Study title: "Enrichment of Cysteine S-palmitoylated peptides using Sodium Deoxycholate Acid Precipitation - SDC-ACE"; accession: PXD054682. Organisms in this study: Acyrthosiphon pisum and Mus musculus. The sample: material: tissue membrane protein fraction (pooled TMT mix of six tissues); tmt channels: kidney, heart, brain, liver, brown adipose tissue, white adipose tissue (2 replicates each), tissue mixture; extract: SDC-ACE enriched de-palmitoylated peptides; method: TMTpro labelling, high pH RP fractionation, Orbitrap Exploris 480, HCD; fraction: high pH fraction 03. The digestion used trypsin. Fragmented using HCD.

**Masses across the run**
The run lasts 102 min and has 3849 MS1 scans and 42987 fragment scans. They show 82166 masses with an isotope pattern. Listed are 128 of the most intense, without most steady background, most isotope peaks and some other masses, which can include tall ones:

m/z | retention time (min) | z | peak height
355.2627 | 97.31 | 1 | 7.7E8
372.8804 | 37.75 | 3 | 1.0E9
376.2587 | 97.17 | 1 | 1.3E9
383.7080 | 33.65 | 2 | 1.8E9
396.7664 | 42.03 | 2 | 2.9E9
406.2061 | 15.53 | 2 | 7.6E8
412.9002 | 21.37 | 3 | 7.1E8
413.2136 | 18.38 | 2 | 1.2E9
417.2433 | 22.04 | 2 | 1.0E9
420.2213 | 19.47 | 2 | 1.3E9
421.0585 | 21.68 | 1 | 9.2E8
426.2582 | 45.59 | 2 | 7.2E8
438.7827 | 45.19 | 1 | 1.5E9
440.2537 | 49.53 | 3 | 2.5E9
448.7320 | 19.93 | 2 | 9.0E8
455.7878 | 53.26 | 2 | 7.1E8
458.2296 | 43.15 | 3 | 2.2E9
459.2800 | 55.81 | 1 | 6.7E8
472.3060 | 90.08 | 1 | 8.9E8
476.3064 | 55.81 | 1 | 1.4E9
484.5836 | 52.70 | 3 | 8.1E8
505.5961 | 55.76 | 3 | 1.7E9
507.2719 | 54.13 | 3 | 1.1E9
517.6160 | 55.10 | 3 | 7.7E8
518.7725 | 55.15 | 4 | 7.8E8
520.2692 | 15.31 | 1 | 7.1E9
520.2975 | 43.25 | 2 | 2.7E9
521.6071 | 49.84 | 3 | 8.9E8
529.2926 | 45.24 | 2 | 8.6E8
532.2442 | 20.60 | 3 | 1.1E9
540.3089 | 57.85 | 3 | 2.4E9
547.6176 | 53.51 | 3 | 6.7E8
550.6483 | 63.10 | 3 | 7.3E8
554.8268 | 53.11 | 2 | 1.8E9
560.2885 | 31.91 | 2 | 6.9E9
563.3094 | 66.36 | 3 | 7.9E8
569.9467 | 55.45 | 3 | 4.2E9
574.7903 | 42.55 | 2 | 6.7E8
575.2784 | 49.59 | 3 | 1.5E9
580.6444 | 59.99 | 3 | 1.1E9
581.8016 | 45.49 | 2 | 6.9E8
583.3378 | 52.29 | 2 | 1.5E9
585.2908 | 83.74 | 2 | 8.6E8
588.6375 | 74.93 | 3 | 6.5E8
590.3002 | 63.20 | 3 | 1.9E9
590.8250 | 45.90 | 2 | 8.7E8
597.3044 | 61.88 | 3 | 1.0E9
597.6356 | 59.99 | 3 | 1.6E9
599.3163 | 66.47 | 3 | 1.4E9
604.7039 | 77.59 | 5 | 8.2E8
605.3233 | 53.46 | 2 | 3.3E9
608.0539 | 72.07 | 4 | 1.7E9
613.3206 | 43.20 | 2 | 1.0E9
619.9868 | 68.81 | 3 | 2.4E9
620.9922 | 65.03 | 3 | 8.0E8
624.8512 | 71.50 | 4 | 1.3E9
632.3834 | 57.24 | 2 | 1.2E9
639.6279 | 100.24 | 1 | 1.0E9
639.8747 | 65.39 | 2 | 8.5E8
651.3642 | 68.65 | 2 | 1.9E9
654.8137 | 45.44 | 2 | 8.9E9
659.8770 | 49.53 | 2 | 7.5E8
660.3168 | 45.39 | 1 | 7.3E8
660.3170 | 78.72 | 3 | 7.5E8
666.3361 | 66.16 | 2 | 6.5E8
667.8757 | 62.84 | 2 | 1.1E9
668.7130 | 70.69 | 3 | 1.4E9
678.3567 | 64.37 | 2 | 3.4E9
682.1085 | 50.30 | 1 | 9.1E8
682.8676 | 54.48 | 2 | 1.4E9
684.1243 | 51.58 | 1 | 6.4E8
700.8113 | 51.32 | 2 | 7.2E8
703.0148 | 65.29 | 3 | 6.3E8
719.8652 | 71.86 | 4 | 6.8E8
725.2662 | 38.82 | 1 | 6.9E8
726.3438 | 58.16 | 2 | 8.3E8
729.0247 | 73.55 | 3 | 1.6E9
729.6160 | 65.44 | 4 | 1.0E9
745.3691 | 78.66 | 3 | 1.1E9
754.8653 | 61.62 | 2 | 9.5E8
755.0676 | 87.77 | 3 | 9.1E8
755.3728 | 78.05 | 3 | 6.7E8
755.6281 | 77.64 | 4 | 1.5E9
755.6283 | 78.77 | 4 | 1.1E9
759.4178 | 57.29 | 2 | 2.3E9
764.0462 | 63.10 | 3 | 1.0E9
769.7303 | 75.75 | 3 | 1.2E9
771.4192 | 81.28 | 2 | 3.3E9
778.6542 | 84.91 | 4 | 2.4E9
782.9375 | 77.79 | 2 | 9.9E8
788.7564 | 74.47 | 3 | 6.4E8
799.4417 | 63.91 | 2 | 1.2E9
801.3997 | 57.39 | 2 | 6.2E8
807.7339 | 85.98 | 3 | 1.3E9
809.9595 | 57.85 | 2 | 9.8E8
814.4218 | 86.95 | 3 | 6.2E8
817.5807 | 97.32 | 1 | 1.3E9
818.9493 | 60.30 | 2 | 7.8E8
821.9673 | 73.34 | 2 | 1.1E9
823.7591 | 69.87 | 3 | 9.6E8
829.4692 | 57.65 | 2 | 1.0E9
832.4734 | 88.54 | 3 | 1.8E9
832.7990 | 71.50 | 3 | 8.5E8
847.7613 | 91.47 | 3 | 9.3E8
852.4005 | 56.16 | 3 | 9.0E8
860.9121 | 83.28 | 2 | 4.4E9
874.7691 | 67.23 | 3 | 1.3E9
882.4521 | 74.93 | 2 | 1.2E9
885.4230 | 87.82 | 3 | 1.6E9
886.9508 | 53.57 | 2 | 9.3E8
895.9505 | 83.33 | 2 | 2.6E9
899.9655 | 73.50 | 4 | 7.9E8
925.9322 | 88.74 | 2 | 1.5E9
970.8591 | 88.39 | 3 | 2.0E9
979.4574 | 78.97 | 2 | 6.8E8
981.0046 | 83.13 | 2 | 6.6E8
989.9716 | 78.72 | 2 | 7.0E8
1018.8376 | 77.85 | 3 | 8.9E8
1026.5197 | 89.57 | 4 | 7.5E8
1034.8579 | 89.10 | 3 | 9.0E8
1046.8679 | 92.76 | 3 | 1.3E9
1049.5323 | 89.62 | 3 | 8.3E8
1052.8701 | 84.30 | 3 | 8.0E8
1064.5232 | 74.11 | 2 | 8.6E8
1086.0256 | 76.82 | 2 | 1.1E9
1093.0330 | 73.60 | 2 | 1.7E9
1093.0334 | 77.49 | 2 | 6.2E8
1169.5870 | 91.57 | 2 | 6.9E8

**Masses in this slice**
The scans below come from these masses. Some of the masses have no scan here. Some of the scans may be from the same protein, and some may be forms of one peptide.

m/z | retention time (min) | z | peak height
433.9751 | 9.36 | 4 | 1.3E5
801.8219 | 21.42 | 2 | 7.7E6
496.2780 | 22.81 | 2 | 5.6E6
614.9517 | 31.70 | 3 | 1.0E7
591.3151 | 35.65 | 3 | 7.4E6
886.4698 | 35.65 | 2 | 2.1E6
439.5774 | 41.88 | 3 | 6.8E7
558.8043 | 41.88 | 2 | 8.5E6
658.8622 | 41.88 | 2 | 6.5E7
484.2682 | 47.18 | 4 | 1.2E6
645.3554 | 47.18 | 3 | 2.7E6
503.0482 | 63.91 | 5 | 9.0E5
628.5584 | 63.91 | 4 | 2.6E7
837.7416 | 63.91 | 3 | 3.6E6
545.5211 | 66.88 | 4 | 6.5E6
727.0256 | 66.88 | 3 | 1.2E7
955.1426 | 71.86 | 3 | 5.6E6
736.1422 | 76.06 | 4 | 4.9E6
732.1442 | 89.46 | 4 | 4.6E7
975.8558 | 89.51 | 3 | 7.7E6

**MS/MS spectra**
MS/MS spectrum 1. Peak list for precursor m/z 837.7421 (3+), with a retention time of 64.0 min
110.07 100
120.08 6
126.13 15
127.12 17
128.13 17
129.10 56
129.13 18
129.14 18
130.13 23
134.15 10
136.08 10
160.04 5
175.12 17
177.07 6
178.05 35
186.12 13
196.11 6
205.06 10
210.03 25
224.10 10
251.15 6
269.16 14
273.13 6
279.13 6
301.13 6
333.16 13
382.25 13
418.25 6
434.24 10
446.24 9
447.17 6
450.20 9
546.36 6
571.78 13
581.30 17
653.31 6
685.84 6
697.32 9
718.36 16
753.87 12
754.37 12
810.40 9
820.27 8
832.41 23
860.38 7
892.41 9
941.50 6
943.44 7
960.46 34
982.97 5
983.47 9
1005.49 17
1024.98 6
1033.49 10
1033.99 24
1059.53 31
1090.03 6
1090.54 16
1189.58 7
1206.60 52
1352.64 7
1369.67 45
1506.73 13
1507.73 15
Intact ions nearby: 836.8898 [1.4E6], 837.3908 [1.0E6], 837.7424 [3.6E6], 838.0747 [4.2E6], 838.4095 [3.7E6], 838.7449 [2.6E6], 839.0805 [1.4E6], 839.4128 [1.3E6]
Sequence: M[+15.9949]GKITSEELHYFVQNHFTSAR
Probability correct: 99%
Source protein: Cytochrome b-c1 complex subunit 2, mitochondrial (Uqcrc2, Q9DB77)
Peaks accounted for:
110.07	immonium H
120.08	immonium F
136.08	immonium Y
175.12	y1
177.07	a2
186.12	int GK
205.06	b2
251.15	int LH
269.16	b3-CH4SO
273.13	int HY-CO
301.13	int HY
333.16	b3
382.25	b4-CH4SO
418.25	a4
434.24	y4
446.24	b4
447.17	int TSEE
571.78	b10++
581.30	y5
653.31	b11++
718.36	y6
753.87	y12++
754.37	y12++ isotope
810.40	y13++
832.41	y7
892.41	b8
941.50	b9-CH4SO
943.44	y8-NH3
960.46	y8
982.97	y16++
983.47	y16++ isotope
1005.49	b9
1024.98	y17-NH3++
1033.49	y17++
1033.99	y17++ isotope
1059.53	y9
1189.58	y10-NH3
1206.60	y10
1352.64	y11-NH3
1369.67	y11
1506.73	y12
1507.73	y12 isotope

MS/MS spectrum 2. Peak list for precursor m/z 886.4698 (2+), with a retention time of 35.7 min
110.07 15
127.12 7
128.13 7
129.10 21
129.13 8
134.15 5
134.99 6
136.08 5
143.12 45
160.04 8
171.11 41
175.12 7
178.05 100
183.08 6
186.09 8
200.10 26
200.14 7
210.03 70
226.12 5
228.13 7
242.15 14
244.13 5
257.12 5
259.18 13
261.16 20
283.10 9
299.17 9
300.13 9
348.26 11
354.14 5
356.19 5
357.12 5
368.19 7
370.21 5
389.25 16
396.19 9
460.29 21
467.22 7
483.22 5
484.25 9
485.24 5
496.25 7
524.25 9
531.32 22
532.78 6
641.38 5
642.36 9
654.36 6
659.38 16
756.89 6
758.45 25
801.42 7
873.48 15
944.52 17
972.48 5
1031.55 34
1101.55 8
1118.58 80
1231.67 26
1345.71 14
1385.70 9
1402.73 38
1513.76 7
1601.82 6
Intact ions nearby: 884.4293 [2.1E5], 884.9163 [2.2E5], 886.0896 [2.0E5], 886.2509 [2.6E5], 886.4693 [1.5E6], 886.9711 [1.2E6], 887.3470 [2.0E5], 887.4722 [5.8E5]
Sequence: AVAQGNLSSADVQAAKNK
Probability correct: 99%
Source protein: Cytochrome b-c1 complex subunit 2, mitochondrial (Uqcrc2, Q9DB77)
Peaks accounted for:
129.10	y1-H2O
143.12	a2
171.11	b2
186.09	int QG
200.10	int AQ
200.14	int AK
228.13	int NL
242.15	b3
244.13	y2-NH3
257.12	int AQG
261.16	y2
299.17	int VAQ
300.13	int QGN
356.19	int VAQG
370.21	b4
389.25	y3
460.29	y4
524.25	b6-NH3
531.32	y5
642.36	y6-NH3
654.36	b7
659.38	y6
756.89	y15-H2O++
758.45	y7
801.42	y16++
873.48	y8
944.52	y9
1031.55	y10
1101.55	y11-NH3
1118.58	y11
1231.67	y12
1345.71	y13
1385.70	y14-NH3
1402.73	y14
1513.76	y15-NH3
1601.82	y16

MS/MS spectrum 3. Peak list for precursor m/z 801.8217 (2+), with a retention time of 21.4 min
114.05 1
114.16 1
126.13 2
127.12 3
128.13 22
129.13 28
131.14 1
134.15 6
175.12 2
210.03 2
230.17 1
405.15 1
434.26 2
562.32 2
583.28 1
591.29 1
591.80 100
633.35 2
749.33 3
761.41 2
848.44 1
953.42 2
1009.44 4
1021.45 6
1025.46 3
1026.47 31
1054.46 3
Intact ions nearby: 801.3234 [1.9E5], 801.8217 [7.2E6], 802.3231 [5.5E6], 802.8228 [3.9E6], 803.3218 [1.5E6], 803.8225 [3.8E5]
Sequence: no reliable match

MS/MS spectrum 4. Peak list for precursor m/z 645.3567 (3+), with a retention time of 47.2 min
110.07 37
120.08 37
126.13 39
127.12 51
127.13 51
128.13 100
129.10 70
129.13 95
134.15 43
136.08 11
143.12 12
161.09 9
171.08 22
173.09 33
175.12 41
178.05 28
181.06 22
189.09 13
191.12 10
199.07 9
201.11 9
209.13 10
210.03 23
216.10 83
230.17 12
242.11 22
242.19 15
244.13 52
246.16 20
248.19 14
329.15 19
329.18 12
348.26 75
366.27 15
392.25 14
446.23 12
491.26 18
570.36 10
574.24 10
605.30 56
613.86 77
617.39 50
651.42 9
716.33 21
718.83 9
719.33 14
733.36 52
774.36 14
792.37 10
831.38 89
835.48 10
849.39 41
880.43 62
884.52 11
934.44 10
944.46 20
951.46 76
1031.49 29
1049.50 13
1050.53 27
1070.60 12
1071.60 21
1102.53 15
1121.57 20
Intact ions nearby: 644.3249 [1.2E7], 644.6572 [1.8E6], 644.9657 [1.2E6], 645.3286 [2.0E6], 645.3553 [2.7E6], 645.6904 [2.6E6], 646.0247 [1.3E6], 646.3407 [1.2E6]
Sequence: SQLKIDKAVAFQNSQTR
Probability correct: 99%
Source protein: Cytochrome b-c1 complex subunit 2, mitochondrial (Uqcrc2, Q9DB77)
Peaks accounted for:
120.08	immonium F
175.12	y1
199.07	b2-NH3
216.10	b2
329.18	b3
491.26	y4
570.36	b5
605.30	y5
716.33	y6-NH3
733.36	y6
880.43	y7
884.52	b8
934.44	y8-NH3
951.46	y8
1050.53	y9
1121.57	y10

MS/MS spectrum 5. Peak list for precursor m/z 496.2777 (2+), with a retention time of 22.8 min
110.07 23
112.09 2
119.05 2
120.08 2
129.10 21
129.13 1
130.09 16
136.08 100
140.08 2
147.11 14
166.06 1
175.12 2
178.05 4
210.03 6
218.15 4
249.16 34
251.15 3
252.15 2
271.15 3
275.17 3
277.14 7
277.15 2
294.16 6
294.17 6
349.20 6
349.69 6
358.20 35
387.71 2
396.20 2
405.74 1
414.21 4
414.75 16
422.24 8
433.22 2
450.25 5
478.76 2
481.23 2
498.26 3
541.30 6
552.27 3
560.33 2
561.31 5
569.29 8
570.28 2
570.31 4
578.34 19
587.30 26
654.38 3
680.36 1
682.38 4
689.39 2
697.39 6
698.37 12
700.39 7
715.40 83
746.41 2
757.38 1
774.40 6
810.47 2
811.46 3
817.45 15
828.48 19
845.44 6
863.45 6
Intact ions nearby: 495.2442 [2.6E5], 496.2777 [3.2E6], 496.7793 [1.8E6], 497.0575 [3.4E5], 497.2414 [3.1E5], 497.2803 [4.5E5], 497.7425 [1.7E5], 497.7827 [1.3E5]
Sequence: YLHRFGAK
Probability correct: 99%
Source protein: Glutamate dehydrogenase 1, mitochondrial (Glud1, P26443)
Peaks accounted for:
110.07	immonium H
112.09	immonium R-NH3
120.08	immonium F
129.10	y1-H2O
130.09	y1-NH3
136.08	immonium Y
147.11	y1
218.15	y2
249.16	a2
251.15	int LH
275.17	y3
277.15	b2
294.17	int HR
349.69	y6-NH3++
358.20	y6++
387.71	b6++
396.20	b3-H2O
414.21	b3
414.75	y7++
422.24	y4
498.26	int HRFG
561.31	y5-NH3
570.31	b4
578.34	y5
698.37	y6-NH3
715.40	y6
746.41	a6
757.38	b6-NH3
774.40	b6
811.46	y7-NH3
817.45	a7
828.48	y7
845.44	b7

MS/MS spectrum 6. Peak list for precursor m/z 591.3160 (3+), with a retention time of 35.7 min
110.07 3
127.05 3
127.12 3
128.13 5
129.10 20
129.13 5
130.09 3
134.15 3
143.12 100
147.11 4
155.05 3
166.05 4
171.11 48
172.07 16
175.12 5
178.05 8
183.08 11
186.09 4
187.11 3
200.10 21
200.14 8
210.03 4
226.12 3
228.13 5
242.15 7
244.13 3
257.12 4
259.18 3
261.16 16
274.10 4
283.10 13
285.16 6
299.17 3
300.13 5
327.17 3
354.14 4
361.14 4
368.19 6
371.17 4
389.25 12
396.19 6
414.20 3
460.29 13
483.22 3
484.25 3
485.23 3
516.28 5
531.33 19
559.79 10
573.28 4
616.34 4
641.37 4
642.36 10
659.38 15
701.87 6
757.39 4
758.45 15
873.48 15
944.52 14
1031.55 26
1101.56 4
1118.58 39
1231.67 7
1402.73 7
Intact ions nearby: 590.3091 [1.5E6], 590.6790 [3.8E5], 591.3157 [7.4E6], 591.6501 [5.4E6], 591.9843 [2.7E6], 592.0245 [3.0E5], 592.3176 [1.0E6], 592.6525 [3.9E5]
Same neutral mass as scan 2, in a different charge state and at about the same time. The peaks in common include scan 2's y6, y7, y8, y9, y10, y11, y12 and y14.
Sequence: AVAQGNLSSADVQAAKNK
Probability correct: 99%
Source protein: Cytochrome b-c1 complex subunit 2, mitochondrial (Uqcrc2, Q9DB77)
Peaks accounted for:
129.10	y1-H2O
130.09	y1-NH3
143.12	a2
147.11	y1
171.11	b2
172.07	int GN
186.09	int QG
200.10	int AQ
200.14	int AK
228.13	int NL
242.15	b3
244.13	y2-NH3
257.12	int AQG
261.16	y2
274.10	int SAD
285.16	int GNL
299.17	int VAQ
300.13	int QGN
361.14	int SSAD
371.17	int AQGN
389.25	y3
414.20	int ADVQ
460.29	y4
516.28	y10++
531.33	y5
559.79	y11++
616.34	y12++
642.36	y6-NH3
659.38	y6
701.87	y14++
757.39	y15-NH3++
758.45	y7
873.48	y8
944.52	y9
1031.55	y10
1101.56	y11-NH3
1118.58	y11
1231.67	y12
1402.73	y14

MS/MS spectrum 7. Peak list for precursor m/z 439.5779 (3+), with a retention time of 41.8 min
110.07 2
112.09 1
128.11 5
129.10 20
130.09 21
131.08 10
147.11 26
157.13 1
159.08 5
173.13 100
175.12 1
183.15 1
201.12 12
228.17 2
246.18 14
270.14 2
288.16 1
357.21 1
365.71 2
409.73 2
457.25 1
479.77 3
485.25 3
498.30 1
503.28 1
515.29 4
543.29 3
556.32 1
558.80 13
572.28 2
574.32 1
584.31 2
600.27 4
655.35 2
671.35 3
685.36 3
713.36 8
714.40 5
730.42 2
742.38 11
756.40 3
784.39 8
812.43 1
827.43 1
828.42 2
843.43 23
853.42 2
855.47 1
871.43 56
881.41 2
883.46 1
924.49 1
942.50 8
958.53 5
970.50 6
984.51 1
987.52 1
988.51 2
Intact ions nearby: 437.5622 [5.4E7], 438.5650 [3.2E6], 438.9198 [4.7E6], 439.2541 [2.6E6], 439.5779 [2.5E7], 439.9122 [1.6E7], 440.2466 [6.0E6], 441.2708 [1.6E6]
Sequence: SLSAIDRAGAEVK
Probability correct: 99%
Source protein: Apoptosis-inducing factor 1, mitochondrial (Aifm1, Q9Z0X1)
Peaks accounted for:
112.09	immonium R-NH3
129.10	y1-H2O
130.09	y1-NH3
131.08	int SA-CO
147.11	y1
159.08	int SA
173.13	a2
201.12	b2
228.17	y2-H2O
246.18	y2
270.14	b3-H2O
288.16	b3
357.21	y3-H2O
365.71	y7++
479.77	y9++
503.28	y5
515.29	y10++
558.80	y11++
574.32	y6
730.42	y7
827.43	y8-H2O
828.42	y8-NH3
924.49	b10-H2O
942.50	b10
958.53	y9

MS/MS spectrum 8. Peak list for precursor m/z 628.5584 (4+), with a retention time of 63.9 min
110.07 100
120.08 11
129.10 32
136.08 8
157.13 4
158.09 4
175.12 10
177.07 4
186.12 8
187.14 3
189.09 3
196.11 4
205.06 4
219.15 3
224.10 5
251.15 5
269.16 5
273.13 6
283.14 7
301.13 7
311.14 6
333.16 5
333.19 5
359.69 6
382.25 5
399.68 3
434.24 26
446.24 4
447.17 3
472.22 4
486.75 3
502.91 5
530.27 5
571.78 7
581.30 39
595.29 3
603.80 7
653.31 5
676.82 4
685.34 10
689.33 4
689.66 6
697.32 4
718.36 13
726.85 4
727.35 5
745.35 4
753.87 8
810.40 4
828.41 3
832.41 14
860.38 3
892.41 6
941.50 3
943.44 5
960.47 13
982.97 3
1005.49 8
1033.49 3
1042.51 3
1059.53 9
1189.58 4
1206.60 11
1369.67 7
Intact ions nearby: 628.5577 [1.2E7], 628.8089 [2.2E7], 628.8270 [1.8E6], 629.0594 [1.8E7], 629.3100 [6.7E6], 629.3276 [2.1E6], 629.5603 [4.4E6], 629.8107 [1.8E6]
The same neutral mass as scan 1, at another charge and at about the same time. Shared peaks include that scan's y8, y9, y10, y11, y12++, y13++, y16++ and y17++.
Sequence: M[+15.9949]GKITSEELHYFVQNHFTSAR
Probability correct: 99%
Source protein: Cytochrome b-c1 complex subunit 2, mitochondrial (Uqcrc2, Q9DB77)
Peaks accounted for:
110.07	immonium H
120.08	immonium F
136.08	immonium Y
158.09	y1-NH3
175.12	y1
177.07	a2
186.12	int GK
189.09	int TS
205.06	b2
251.15	int LH
269.16	b3-CH4SO
273.13	int HY-CO
283.14	int YF-CO
301.13	int HY
311.14	int YF
333.16	b3
333.19	y3
359.69	y6++
382.25	b4-CH4SO
434.24	y4
446.24	b4
447.17	int TSEE
472.22	y8-NH3++
502.91	y12+++
530.27	y9++
571.78	b10++
581.30	y5
595.29	y10-NH3++
603.80	y10++
653.31	b11++
676.82	y11-NH3++
685.34	y11++
689.33	y17+++
689.66	y17+++ isotope
718.36	y6
726.85	b12++
727.35	b12++ isotope
745.35	b7-H2O
753.87	y12++
810.40	y13++
828.41	b8-CH4SO
832.41	y7
892.41	b8
941.50	b9-CH4SO
943.44	y8-NH3
960.47	y8
982.97	y16++
1005.49	b9
1033.49	y17++
1042.51	y9-NH3
1059.53	y9
1189.58	y10-NH3
1206.60	y10
1369.67	y11

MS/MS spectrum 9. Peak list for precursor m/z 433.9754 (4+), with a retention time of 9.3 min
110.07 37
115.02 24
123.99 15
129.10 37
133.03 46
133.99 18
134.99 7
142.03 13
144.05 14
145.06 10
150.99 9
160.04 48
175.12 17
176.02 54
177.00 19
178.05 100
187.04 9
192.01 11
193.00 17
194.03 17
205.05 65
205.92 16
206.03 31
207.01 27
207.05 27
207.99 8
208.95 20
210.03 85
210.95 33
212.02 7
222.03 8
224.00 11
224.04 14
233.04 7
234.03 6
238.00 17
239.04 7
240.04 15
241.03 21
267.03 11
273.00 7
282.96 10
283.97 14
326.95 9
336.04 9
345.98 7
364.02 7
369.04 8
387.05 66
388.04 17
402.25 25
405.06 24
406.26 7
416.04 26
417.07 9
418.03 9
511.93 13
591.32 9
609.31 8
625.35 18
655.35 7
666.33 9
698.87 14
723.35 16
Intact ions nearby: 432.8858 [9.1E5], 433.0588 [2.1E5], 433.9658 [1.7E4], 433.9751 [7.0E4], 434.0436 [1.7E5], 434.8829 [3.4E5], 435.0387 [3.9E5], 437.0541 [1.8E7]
Sequence: AQHSQHRTPC[+57.0215]KGGIR
Probability correct: 90%
Source protein: Glutamate dehydrogenase 1, mitochondrial (Glud1, P26443)
Peaks accounted for:
110.07	immonium H
175.12	y1
402.25	y4
511.93	y13+++
591.32	y10++
655.35	y11++
698.87	y12++

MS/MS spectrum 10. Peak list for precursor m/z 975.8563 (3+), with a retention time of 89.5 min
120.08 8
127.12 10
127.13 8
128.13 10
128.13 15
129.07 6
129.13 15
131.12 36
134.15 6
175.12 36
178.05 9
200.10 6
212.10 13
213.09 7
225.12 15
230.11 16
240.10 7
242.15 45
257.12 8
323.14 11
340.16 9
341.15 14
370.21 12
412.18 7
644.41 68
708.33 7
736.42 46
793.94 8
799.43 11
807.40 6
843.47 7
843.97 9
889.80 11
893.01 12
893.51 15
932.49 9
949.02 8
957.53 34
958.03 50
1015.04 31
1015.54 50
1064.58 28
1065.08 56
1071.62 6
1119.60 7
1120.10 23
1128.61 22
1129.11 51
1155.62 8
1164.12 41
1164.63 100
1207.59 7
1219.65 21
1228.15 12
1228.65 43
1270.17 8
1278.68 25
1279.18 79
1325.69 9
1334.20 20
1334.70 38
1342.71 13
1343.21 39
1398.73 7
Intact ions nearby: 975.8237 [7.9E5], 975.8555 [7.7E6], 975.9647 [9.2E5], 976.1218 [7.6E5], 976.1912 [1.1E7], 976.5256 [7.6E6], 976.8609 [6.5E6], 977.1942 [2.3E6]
Sequence: LQQTQAQVDEVVDIMRVNVDKVLER
Probability correct: 99%
Source protein: Vesicle-associated membrane protein 2 (Vamp2, P63044)
Peaks accounted for:
175.12	y1
200.10	int QA
212.10	int QT-H2O
225.12	b2-NH3
230.11	int QT
242.15	b2
257.12	int QQ
370.21	b3
644.41	y5
736.42	y12++
793.94	y13++
843.47	y14++
843.97	y14++ isotope
893.01	y15++
893.51	y15++ isotope
949.02	y16-NH3++
957.53	y16++
958.03	y16++ isotope
1015.04	y17++
1015.54	y17++ isotope
1064.58	y18++
1065.08	y18++ isotope
1071.62	y9
1119.60	y19-H2O++
1120.10	y19-NH3++
1128.61	y19++
1129.11	y19++ isotope
1155.62	y20-NH3++
1164.12	y20++
1164.63	y20++ isotope
1219.65	y21-NH3++
1228.15	y21++
1270.17	y22-NH3++
1278.68	y22++
1334.20	y23-NH3++
1334.70	y23-NH3++ isotope
1342.71	y23++
1343.21	y23++ isotope

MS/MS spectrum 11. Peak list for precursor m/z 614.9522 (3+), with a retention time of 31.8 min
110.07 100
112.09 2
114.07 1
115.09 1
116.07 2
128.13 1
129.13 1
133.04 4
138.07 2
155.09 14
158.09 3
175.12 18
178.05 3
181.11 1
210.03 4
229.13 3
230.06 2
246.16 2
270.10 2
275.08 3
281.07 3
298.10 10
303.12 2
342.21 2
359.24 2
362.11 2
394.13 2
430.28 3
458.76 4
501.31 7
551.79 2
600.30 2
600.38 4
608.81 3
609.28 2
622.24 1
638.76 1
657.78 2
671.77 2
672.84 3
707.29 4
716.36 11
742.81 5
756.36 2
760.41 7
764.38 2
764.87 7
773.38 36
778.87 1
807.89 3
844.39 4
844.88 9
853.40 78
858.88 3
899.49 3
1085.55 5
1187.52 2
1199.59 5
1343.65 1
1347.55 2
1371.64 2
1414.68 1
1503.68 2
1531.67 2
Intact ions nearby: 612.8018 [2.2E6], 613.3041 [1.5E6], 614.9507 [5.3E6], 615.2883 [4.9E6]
Sequence: HC[+57.0215]NSQNGERC[+57.0215]VAALAR
Probability correct: 99%
Source protein: Cytosolic acyl coenzyme A thioester hydrolase (Acot7, Q91V12)
Peaks accounted for:
110.07	immonium H
112.09	immonium R-NH3
133.04	immonium C(cam)
158.09	y1-NH3
175.12	y1
229.13	y2-NH3
246.16	y2
270.10	a2
275.08	int C[+57.0215]N
298.10	b2
342.21	y3-NH3
359.24	y3
362.11	int C[+57.0215]NS
394.13	b3-H2O
430.28	y4
458.76	y8++
501.31	y5
551.79	y10++
600.30	y11-NH3++
600.38	y6
608.81	y11++
609.28	parent-NH3+++
622.24	b10++
671.77	b11++
672.84	y12++
707.29	b12++
716.36	y13++
742.81	b13++
760.41	y7
764.38	y14-H2O++
764.87	y14-NH3++
773.38	y14++
844.39	y15-H2O++
844.88	y15-NH3++
853.40	y15++
899.49	y8-NH3
1085.55	y10-NH3
1199.59	y11-NH3
1414.68	y13-NH3

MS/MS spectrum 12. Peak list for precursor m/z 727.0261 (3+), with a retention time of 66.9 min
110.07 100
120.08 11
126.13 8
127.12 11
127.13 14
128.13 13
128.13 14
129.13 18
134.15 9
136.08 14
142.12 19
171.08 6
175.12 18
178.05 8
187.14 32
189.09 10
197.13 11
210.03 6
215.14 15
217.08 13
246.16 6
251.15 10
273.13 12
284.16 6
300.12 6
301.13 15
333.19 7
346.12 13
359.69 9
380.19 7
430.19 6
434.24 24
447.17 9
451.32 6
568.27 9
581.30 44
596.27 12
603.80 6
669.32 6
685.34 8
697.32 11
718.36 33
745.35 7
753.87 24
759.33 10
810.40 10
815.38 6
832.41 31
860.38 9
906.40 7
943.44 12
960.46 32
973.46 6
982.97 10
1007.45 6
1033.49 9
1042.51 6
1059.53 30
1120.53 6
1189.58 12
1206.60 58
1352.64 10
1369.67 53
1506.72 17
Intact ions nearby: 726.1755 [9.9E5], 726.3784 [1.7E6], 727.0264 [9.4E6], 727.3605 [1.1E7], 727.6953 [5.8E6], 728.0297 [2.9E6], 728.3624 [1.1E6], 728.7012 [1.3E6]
Compared with scan 1, the neutral mass is about 332.15 Da lighter. The peaks in common include that scan's y8, y9, y10, y11, y12, y12++, y16++ and y17++.
Sequence: ITSEELHYFVQNHFTSAR
Probability correct: 99%
Source protein: Cytochrome b-c1 complex subunit 2, mitochondrial (Uqcrc2, Q9DB77)
Peaks accounted for:
110.07	immonium H
120.08	immonium F
136.08	immonium Y
171.08	int TS-H2O
175.12	y1
187.14	a2
189.09	int TS
197.13	b2-H2O
215.14	b2
217.08	int SE
246.16	y2
251.15	int LH
273.13	int HY-CO
284.16	b3-H2O
301.13	int HY
333.19	y3
346.12	int SEE
359.69	y6++
380.19	int ELH
434.24	y4
447.17	int TSEE
581.30	y5
603.80	y10++
685.34	y11++
718.36	y6
745.35	y12-NH3++
753.87	y12++
810.40	b7
815.38	y7-NH3
832.41	y7
943.44	y8-NH3
960.46	y8
973.46	b8
982.97	y16++
1033.49	y17++
1042.51	y9-NH3
1059.53	y9
1120.53	b9
1189.58	y10-NH3
1206.60	y10
1352.64	y11-NH3
1369.67	y11
1506.72	y12

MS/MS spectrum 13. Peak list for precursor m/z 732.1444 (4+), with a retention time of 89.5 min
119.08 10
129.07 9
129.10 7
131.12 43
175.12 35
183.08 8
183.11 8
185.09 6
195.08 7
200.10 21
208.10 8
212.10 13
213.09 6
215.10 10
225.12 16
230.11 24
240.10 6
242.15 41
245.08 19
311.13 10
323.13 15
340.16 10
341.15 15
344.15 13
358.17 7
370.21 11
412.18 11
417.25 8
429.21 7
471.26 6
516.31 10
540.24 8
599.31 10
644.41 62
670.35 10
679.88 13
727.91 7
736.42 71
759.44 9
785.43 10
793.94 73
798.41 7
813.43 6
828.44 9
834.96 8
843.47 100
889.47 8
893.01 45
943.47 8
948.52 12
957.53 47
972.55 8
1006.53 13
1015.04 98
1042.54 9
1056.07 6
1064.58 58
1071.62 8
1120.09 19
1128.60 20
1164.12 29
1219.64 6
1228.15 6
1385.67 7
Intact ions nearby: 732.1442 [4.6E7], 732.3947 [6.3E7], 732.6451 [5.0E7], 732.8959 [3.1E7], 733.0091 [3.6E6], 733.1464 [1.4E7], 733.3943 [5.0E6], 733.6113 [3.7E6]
The same neutral mass as scan 10, at another charge and at about the same time. Shared peaks include that scan's y14++, y15++, y16++, y17++, y18++, y19++, y20++ and y21++.
Sequence: LQQTQAQVDEVVDIMRVNVDKVLER
Probability correct: 99%
Source protein: Vesicle-associated membrane protein 2 (Vamp2, P63044)
Peaks accounted for:
175.12	y1
200.10	int QA
212.10	int QT-H2O
215.10	int VD
225.12	b2-NH3
230.11	int QT
242.15	b2
245.08	int DE
340.16	int QQT-H2O
344.15	int VDE
358.17	int QQT
370.21	b3
417.25	y3
429.21	int QTQA
471.26	b4
516.31	y4
599.31	b5
644.41	y5
670.35	b6
679.88	y11++
727.91	y12-NH3++
736.42	y12++
759.44	y6
785.43	y13-NH3++
793.94	y13++
798.41	b7
834.96	y14-NH3++
843.47	y14++
893.01	y15++
948.52	y16-H2O++
957.53	y16++
972.55	y8
1006.53	y17-NH3++
1015.04	y17++
1056.07	y18-NH3++
1064.58	y18++
1071.62	y9
1120.09	y19-NH3++
1128.60	y19++
1164.12	y20++
1219.64	y21-NH3++
1228.15	y21++

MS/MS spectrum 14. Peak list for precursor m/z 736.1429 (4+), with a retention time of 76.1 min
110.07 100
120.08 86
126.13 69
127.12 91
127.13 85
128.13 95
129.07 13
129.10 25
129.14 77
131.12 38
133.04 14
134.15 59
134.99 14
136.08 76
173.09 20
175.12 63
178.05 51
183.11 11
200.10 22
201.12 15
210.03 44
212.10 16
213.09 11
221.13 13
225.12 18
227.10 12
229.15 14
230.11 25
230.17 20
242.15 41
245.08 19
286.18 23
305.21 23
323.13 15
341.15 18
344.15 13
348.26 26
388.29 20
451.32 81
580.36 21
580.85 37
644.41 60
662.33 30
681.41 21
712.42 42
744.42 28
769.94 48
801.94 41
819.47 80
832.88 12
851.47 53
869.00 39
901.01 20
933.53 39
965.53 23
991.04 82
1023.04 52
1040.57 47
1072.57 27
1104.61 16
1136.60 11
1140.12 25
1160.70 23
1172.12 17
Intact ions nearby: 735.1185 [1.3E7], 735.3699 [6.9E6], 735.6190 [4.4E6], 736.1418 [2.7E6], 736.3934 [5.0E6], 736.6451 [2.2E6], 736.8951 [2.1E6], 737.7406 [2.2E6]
Against scan 13, the neutral mass is about 15.99 Da heavier. Recurring here: scan 13's b2, y1 and y5. Shifted by that mass, divided by the ion's charge: that scan's y12++ to 744.42, y13++ to 801.94, y14++ to 851.47, y15++ to 901.01, y16++ to 965.53.
Sequence: LQQTQAQVDEVVDIM[+15.9949]RVNVDKVLER
Probability correct: 99%
Source protein: Vesicle-associated membrane protein 2 (Vamp2, P63044)
Peaks accounted for:
175.12	y1
225.12	b2-NH3
242.15	b2
644.41	y5
712.42	y12-CH4SO++
744.42	y12++
769.94	y13-CH4SO++
801.94	y13++
819.47	y14-CH4SO++
851.47	y14++
869.00	y15-CH4SO++
901.01	y15++
933.53	y16-CH4SO++
965.53	y16++
991.04	y17-CH4SO++
1023.04	y17++
1040.57	y18-CH4SO++
1072.57	y18++
1104.61	y19-CH4SO++
1136.60	y19++
1140.12	y20-CH4SO++
1172.12	y20++

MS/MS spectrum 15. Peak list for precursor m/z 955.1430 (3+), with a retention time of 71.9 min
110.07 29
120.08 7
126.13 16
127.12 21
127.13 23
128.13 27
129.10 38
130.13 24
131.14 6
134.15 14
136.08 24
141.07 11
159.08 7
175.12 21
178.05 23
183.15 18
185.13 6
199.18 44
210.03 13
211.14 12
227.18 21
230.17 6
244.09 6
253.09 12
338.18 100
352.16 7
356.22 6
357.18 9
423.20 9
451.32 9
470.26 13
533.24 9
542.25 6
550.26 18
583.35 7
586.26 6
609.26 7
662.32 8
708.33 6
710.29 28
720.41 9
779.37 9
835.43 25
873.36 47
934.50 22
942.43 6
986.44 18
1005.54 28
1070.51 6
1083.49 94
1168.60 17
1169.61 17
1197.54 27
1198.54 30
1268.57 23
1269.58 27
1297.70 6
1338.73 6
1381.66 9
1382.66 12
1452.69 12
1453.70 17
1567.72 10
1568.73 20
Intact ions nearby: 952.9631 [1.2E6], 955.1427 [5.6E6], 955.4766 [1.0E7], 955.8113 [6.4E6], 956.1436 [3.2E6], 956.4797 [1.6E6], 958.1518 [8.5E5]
Sequence: IIENLHDVAYKN[+0.9840]ALANPLYC[+57.0215]PDYR
Probability correct: 90%
Source protein: Cytochrome b-c1 complex subunit 2, mitochondrial (Uqcrc2, Q9DB77)
Peaks accounted for:
110.07	immonium H
136.08	immonium Y
175.12	y1
183.15	int PL-CO
185.13	int AL
199.18	a2
211.14	int PL
227.18	b2
244.09	int EN
253.09	int HD
338.18	y2
352.16	int HDV
356.22	b3
357.18	int IEN
423.20	int HDVA
470.26	b4
533.24	y4-NH3
542.25	y8++
550.26	y4
583.35	b5
710.29	y5
720.41	b6
835.43	b7
873.36	y6
934.50	b8
986.44	y7
1005.54	b9
1083.49	y8
1168.60	b10
1169.61	b10 isotope
1197.54	y9
1198.54	y9 isotope
1268.57	y10
1269.58	y10 isotope
1381.66	y11
1382.66	y11 isotope
1452.69	y12
1453.70	y12 isotope
1567.72	y13

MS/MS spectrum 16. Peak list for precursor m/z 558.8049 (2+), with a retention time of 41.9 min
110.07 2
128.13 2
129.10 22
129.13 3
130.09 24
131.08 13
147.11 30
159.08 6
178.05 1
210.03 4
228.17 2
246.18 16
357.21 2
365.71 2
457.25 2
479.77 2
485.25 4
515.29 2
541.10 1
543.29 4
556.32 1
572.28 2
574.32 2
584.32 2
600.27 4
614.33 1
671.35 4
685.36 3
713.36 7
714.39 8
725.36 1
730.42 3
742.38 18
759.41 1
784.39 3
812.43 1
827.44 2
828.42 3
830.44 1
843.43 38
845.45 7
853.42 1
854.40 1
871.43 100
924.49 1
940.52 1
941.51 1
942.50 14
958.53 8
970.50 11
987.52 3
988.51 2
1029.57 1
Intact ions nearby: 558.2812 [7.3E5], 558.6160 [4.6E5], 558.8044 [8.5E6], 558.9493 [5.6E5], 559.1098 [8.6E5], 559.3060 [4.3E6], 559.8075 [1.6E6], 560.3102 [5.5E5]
Compared with scan 7, this peptide measures about 200.12 Da lighter. The two peak together, so the shorter may have broken off the longer in the ion source. Shared peaks include that scan's y1, y2, y6, y7, y7++, y9, y9++ and y10++. Shifted by that mass: that scan's b10 to 742.38 (b8 here).
Sequence: SAIDRAGAEVK
Probability correct: 99%
Source protein: Apoptosis-inducing factor 1, mitochondrial (Aifm1, Q9Z0X1)
Peaks accounted for:
129.10	y1-H2O
130.09	y1-NH3
131.08	a2
147.11	y1
159.08	b2
228.17	y2-H2O
246.18	y2
357.21	y3-H2O
365.71	y7++
479.77	y9++
515.29	y10++
543.29	b5
574.32	y6
614.33	b6
671.35	b7
714.39	a8
725.36	b8-NH3
730.42	y7
742.38	b8
827.44	y8-H2O
828.42	y8-NH3
843.43	a9
845.45	y8
853.42	b9-H2O
854.40	b9-NH3
871.43	b9
940.52	y9-H2O
941.51	y9-NH3
942.50	a10
958.53	y9
970.50	b10
1029.57	y10

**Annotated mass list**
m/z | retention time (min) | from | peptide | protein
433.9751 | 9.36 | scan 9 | AQHSQHRTPC[+57.0215]KGGIR | Glud1
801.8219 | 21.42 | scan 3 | unknown | -
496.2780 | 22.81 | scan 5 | YLHRFGAK | Glud1
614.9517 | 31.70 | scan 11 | HC[+57.0215]NSQNGERC[+57.0215]VAALAR | Acot7
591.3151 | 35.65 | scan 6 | AVAQGNLSSADVQAAKNK | Uqcrc2
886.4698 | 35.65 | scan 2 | AVAQGNLSSADVQAAKNK | Uqcrc2
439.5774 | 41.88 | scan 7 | SLSAIDRAGAEVK | Aifm1
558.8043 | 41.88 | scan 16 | SAIDRAGAEVK | Aifm1
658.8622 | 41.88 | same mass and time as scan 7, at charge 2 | SLSAIDRAGAEVK | Aifm1
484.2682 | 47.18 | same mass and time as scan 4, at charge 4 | SQLKIDKAVAFQNSQTR | Uqcrc2
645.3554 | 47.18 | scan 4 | SQLKIDKAVAFQNSQTR | Uqcrc2
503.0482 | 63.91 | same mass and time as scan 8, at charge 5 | M[+15.9949]GKITSEELHYFVQNHFTSAR | Uqcrc2
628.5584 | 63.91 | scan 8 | M[+15.9949]GKITSEELHYFVQNHFTSAR | Uqcrc2
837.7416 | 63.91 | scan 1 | M[+15.9949]GKITSEELHYFVQNHFTSAR | Uqcrc2
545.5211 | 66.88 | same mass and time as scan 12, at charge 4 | ITSEELHYFVQNHFTSAR | Uqcrc2
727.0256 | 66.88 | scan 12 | ITSEELHYFVQNHFTSAR | Uqcrc2
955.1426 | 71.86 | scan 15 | IIENLHDVAYKN[+0.9840]ALANPLYC[+57.0215]PDYR | Uqcrc2
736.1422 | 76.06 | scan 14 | LQQTQAQVDEVVDIM[+15.9949]RVNVDKVLER | Vamp2
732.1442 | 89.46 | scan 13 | LQQTQAQVDEVVDIMRVNVDKVLER | Vamp2
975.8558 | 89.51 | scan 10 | LQQTQAQVDEVVDIMRVNVDKVLER | Vamp2

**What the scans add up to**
- Scans 1, 2, 4, 6, 8, 12 and 15: 5 peptides of Cytochrome b-c1 complex subunit 2, mitochondrial (Uqcrc2, Q9DB77). These scans cover residues 156-217 and 360-377 of its 453 residues.
- Scans 5 and 9: 2 peptides of Glutamate dehydrogenase 1, mitochondrial (Glud1, P26443). These scans cover residues 137-151 and 319-326 of its 558 residues.
- Scans 7 and 16: 2 peptides of Apoptosis-inducing factor 1, mitochondrial (Aifm1, Q9Z0X1). These scans cover residues 265-277 of its 612 residues.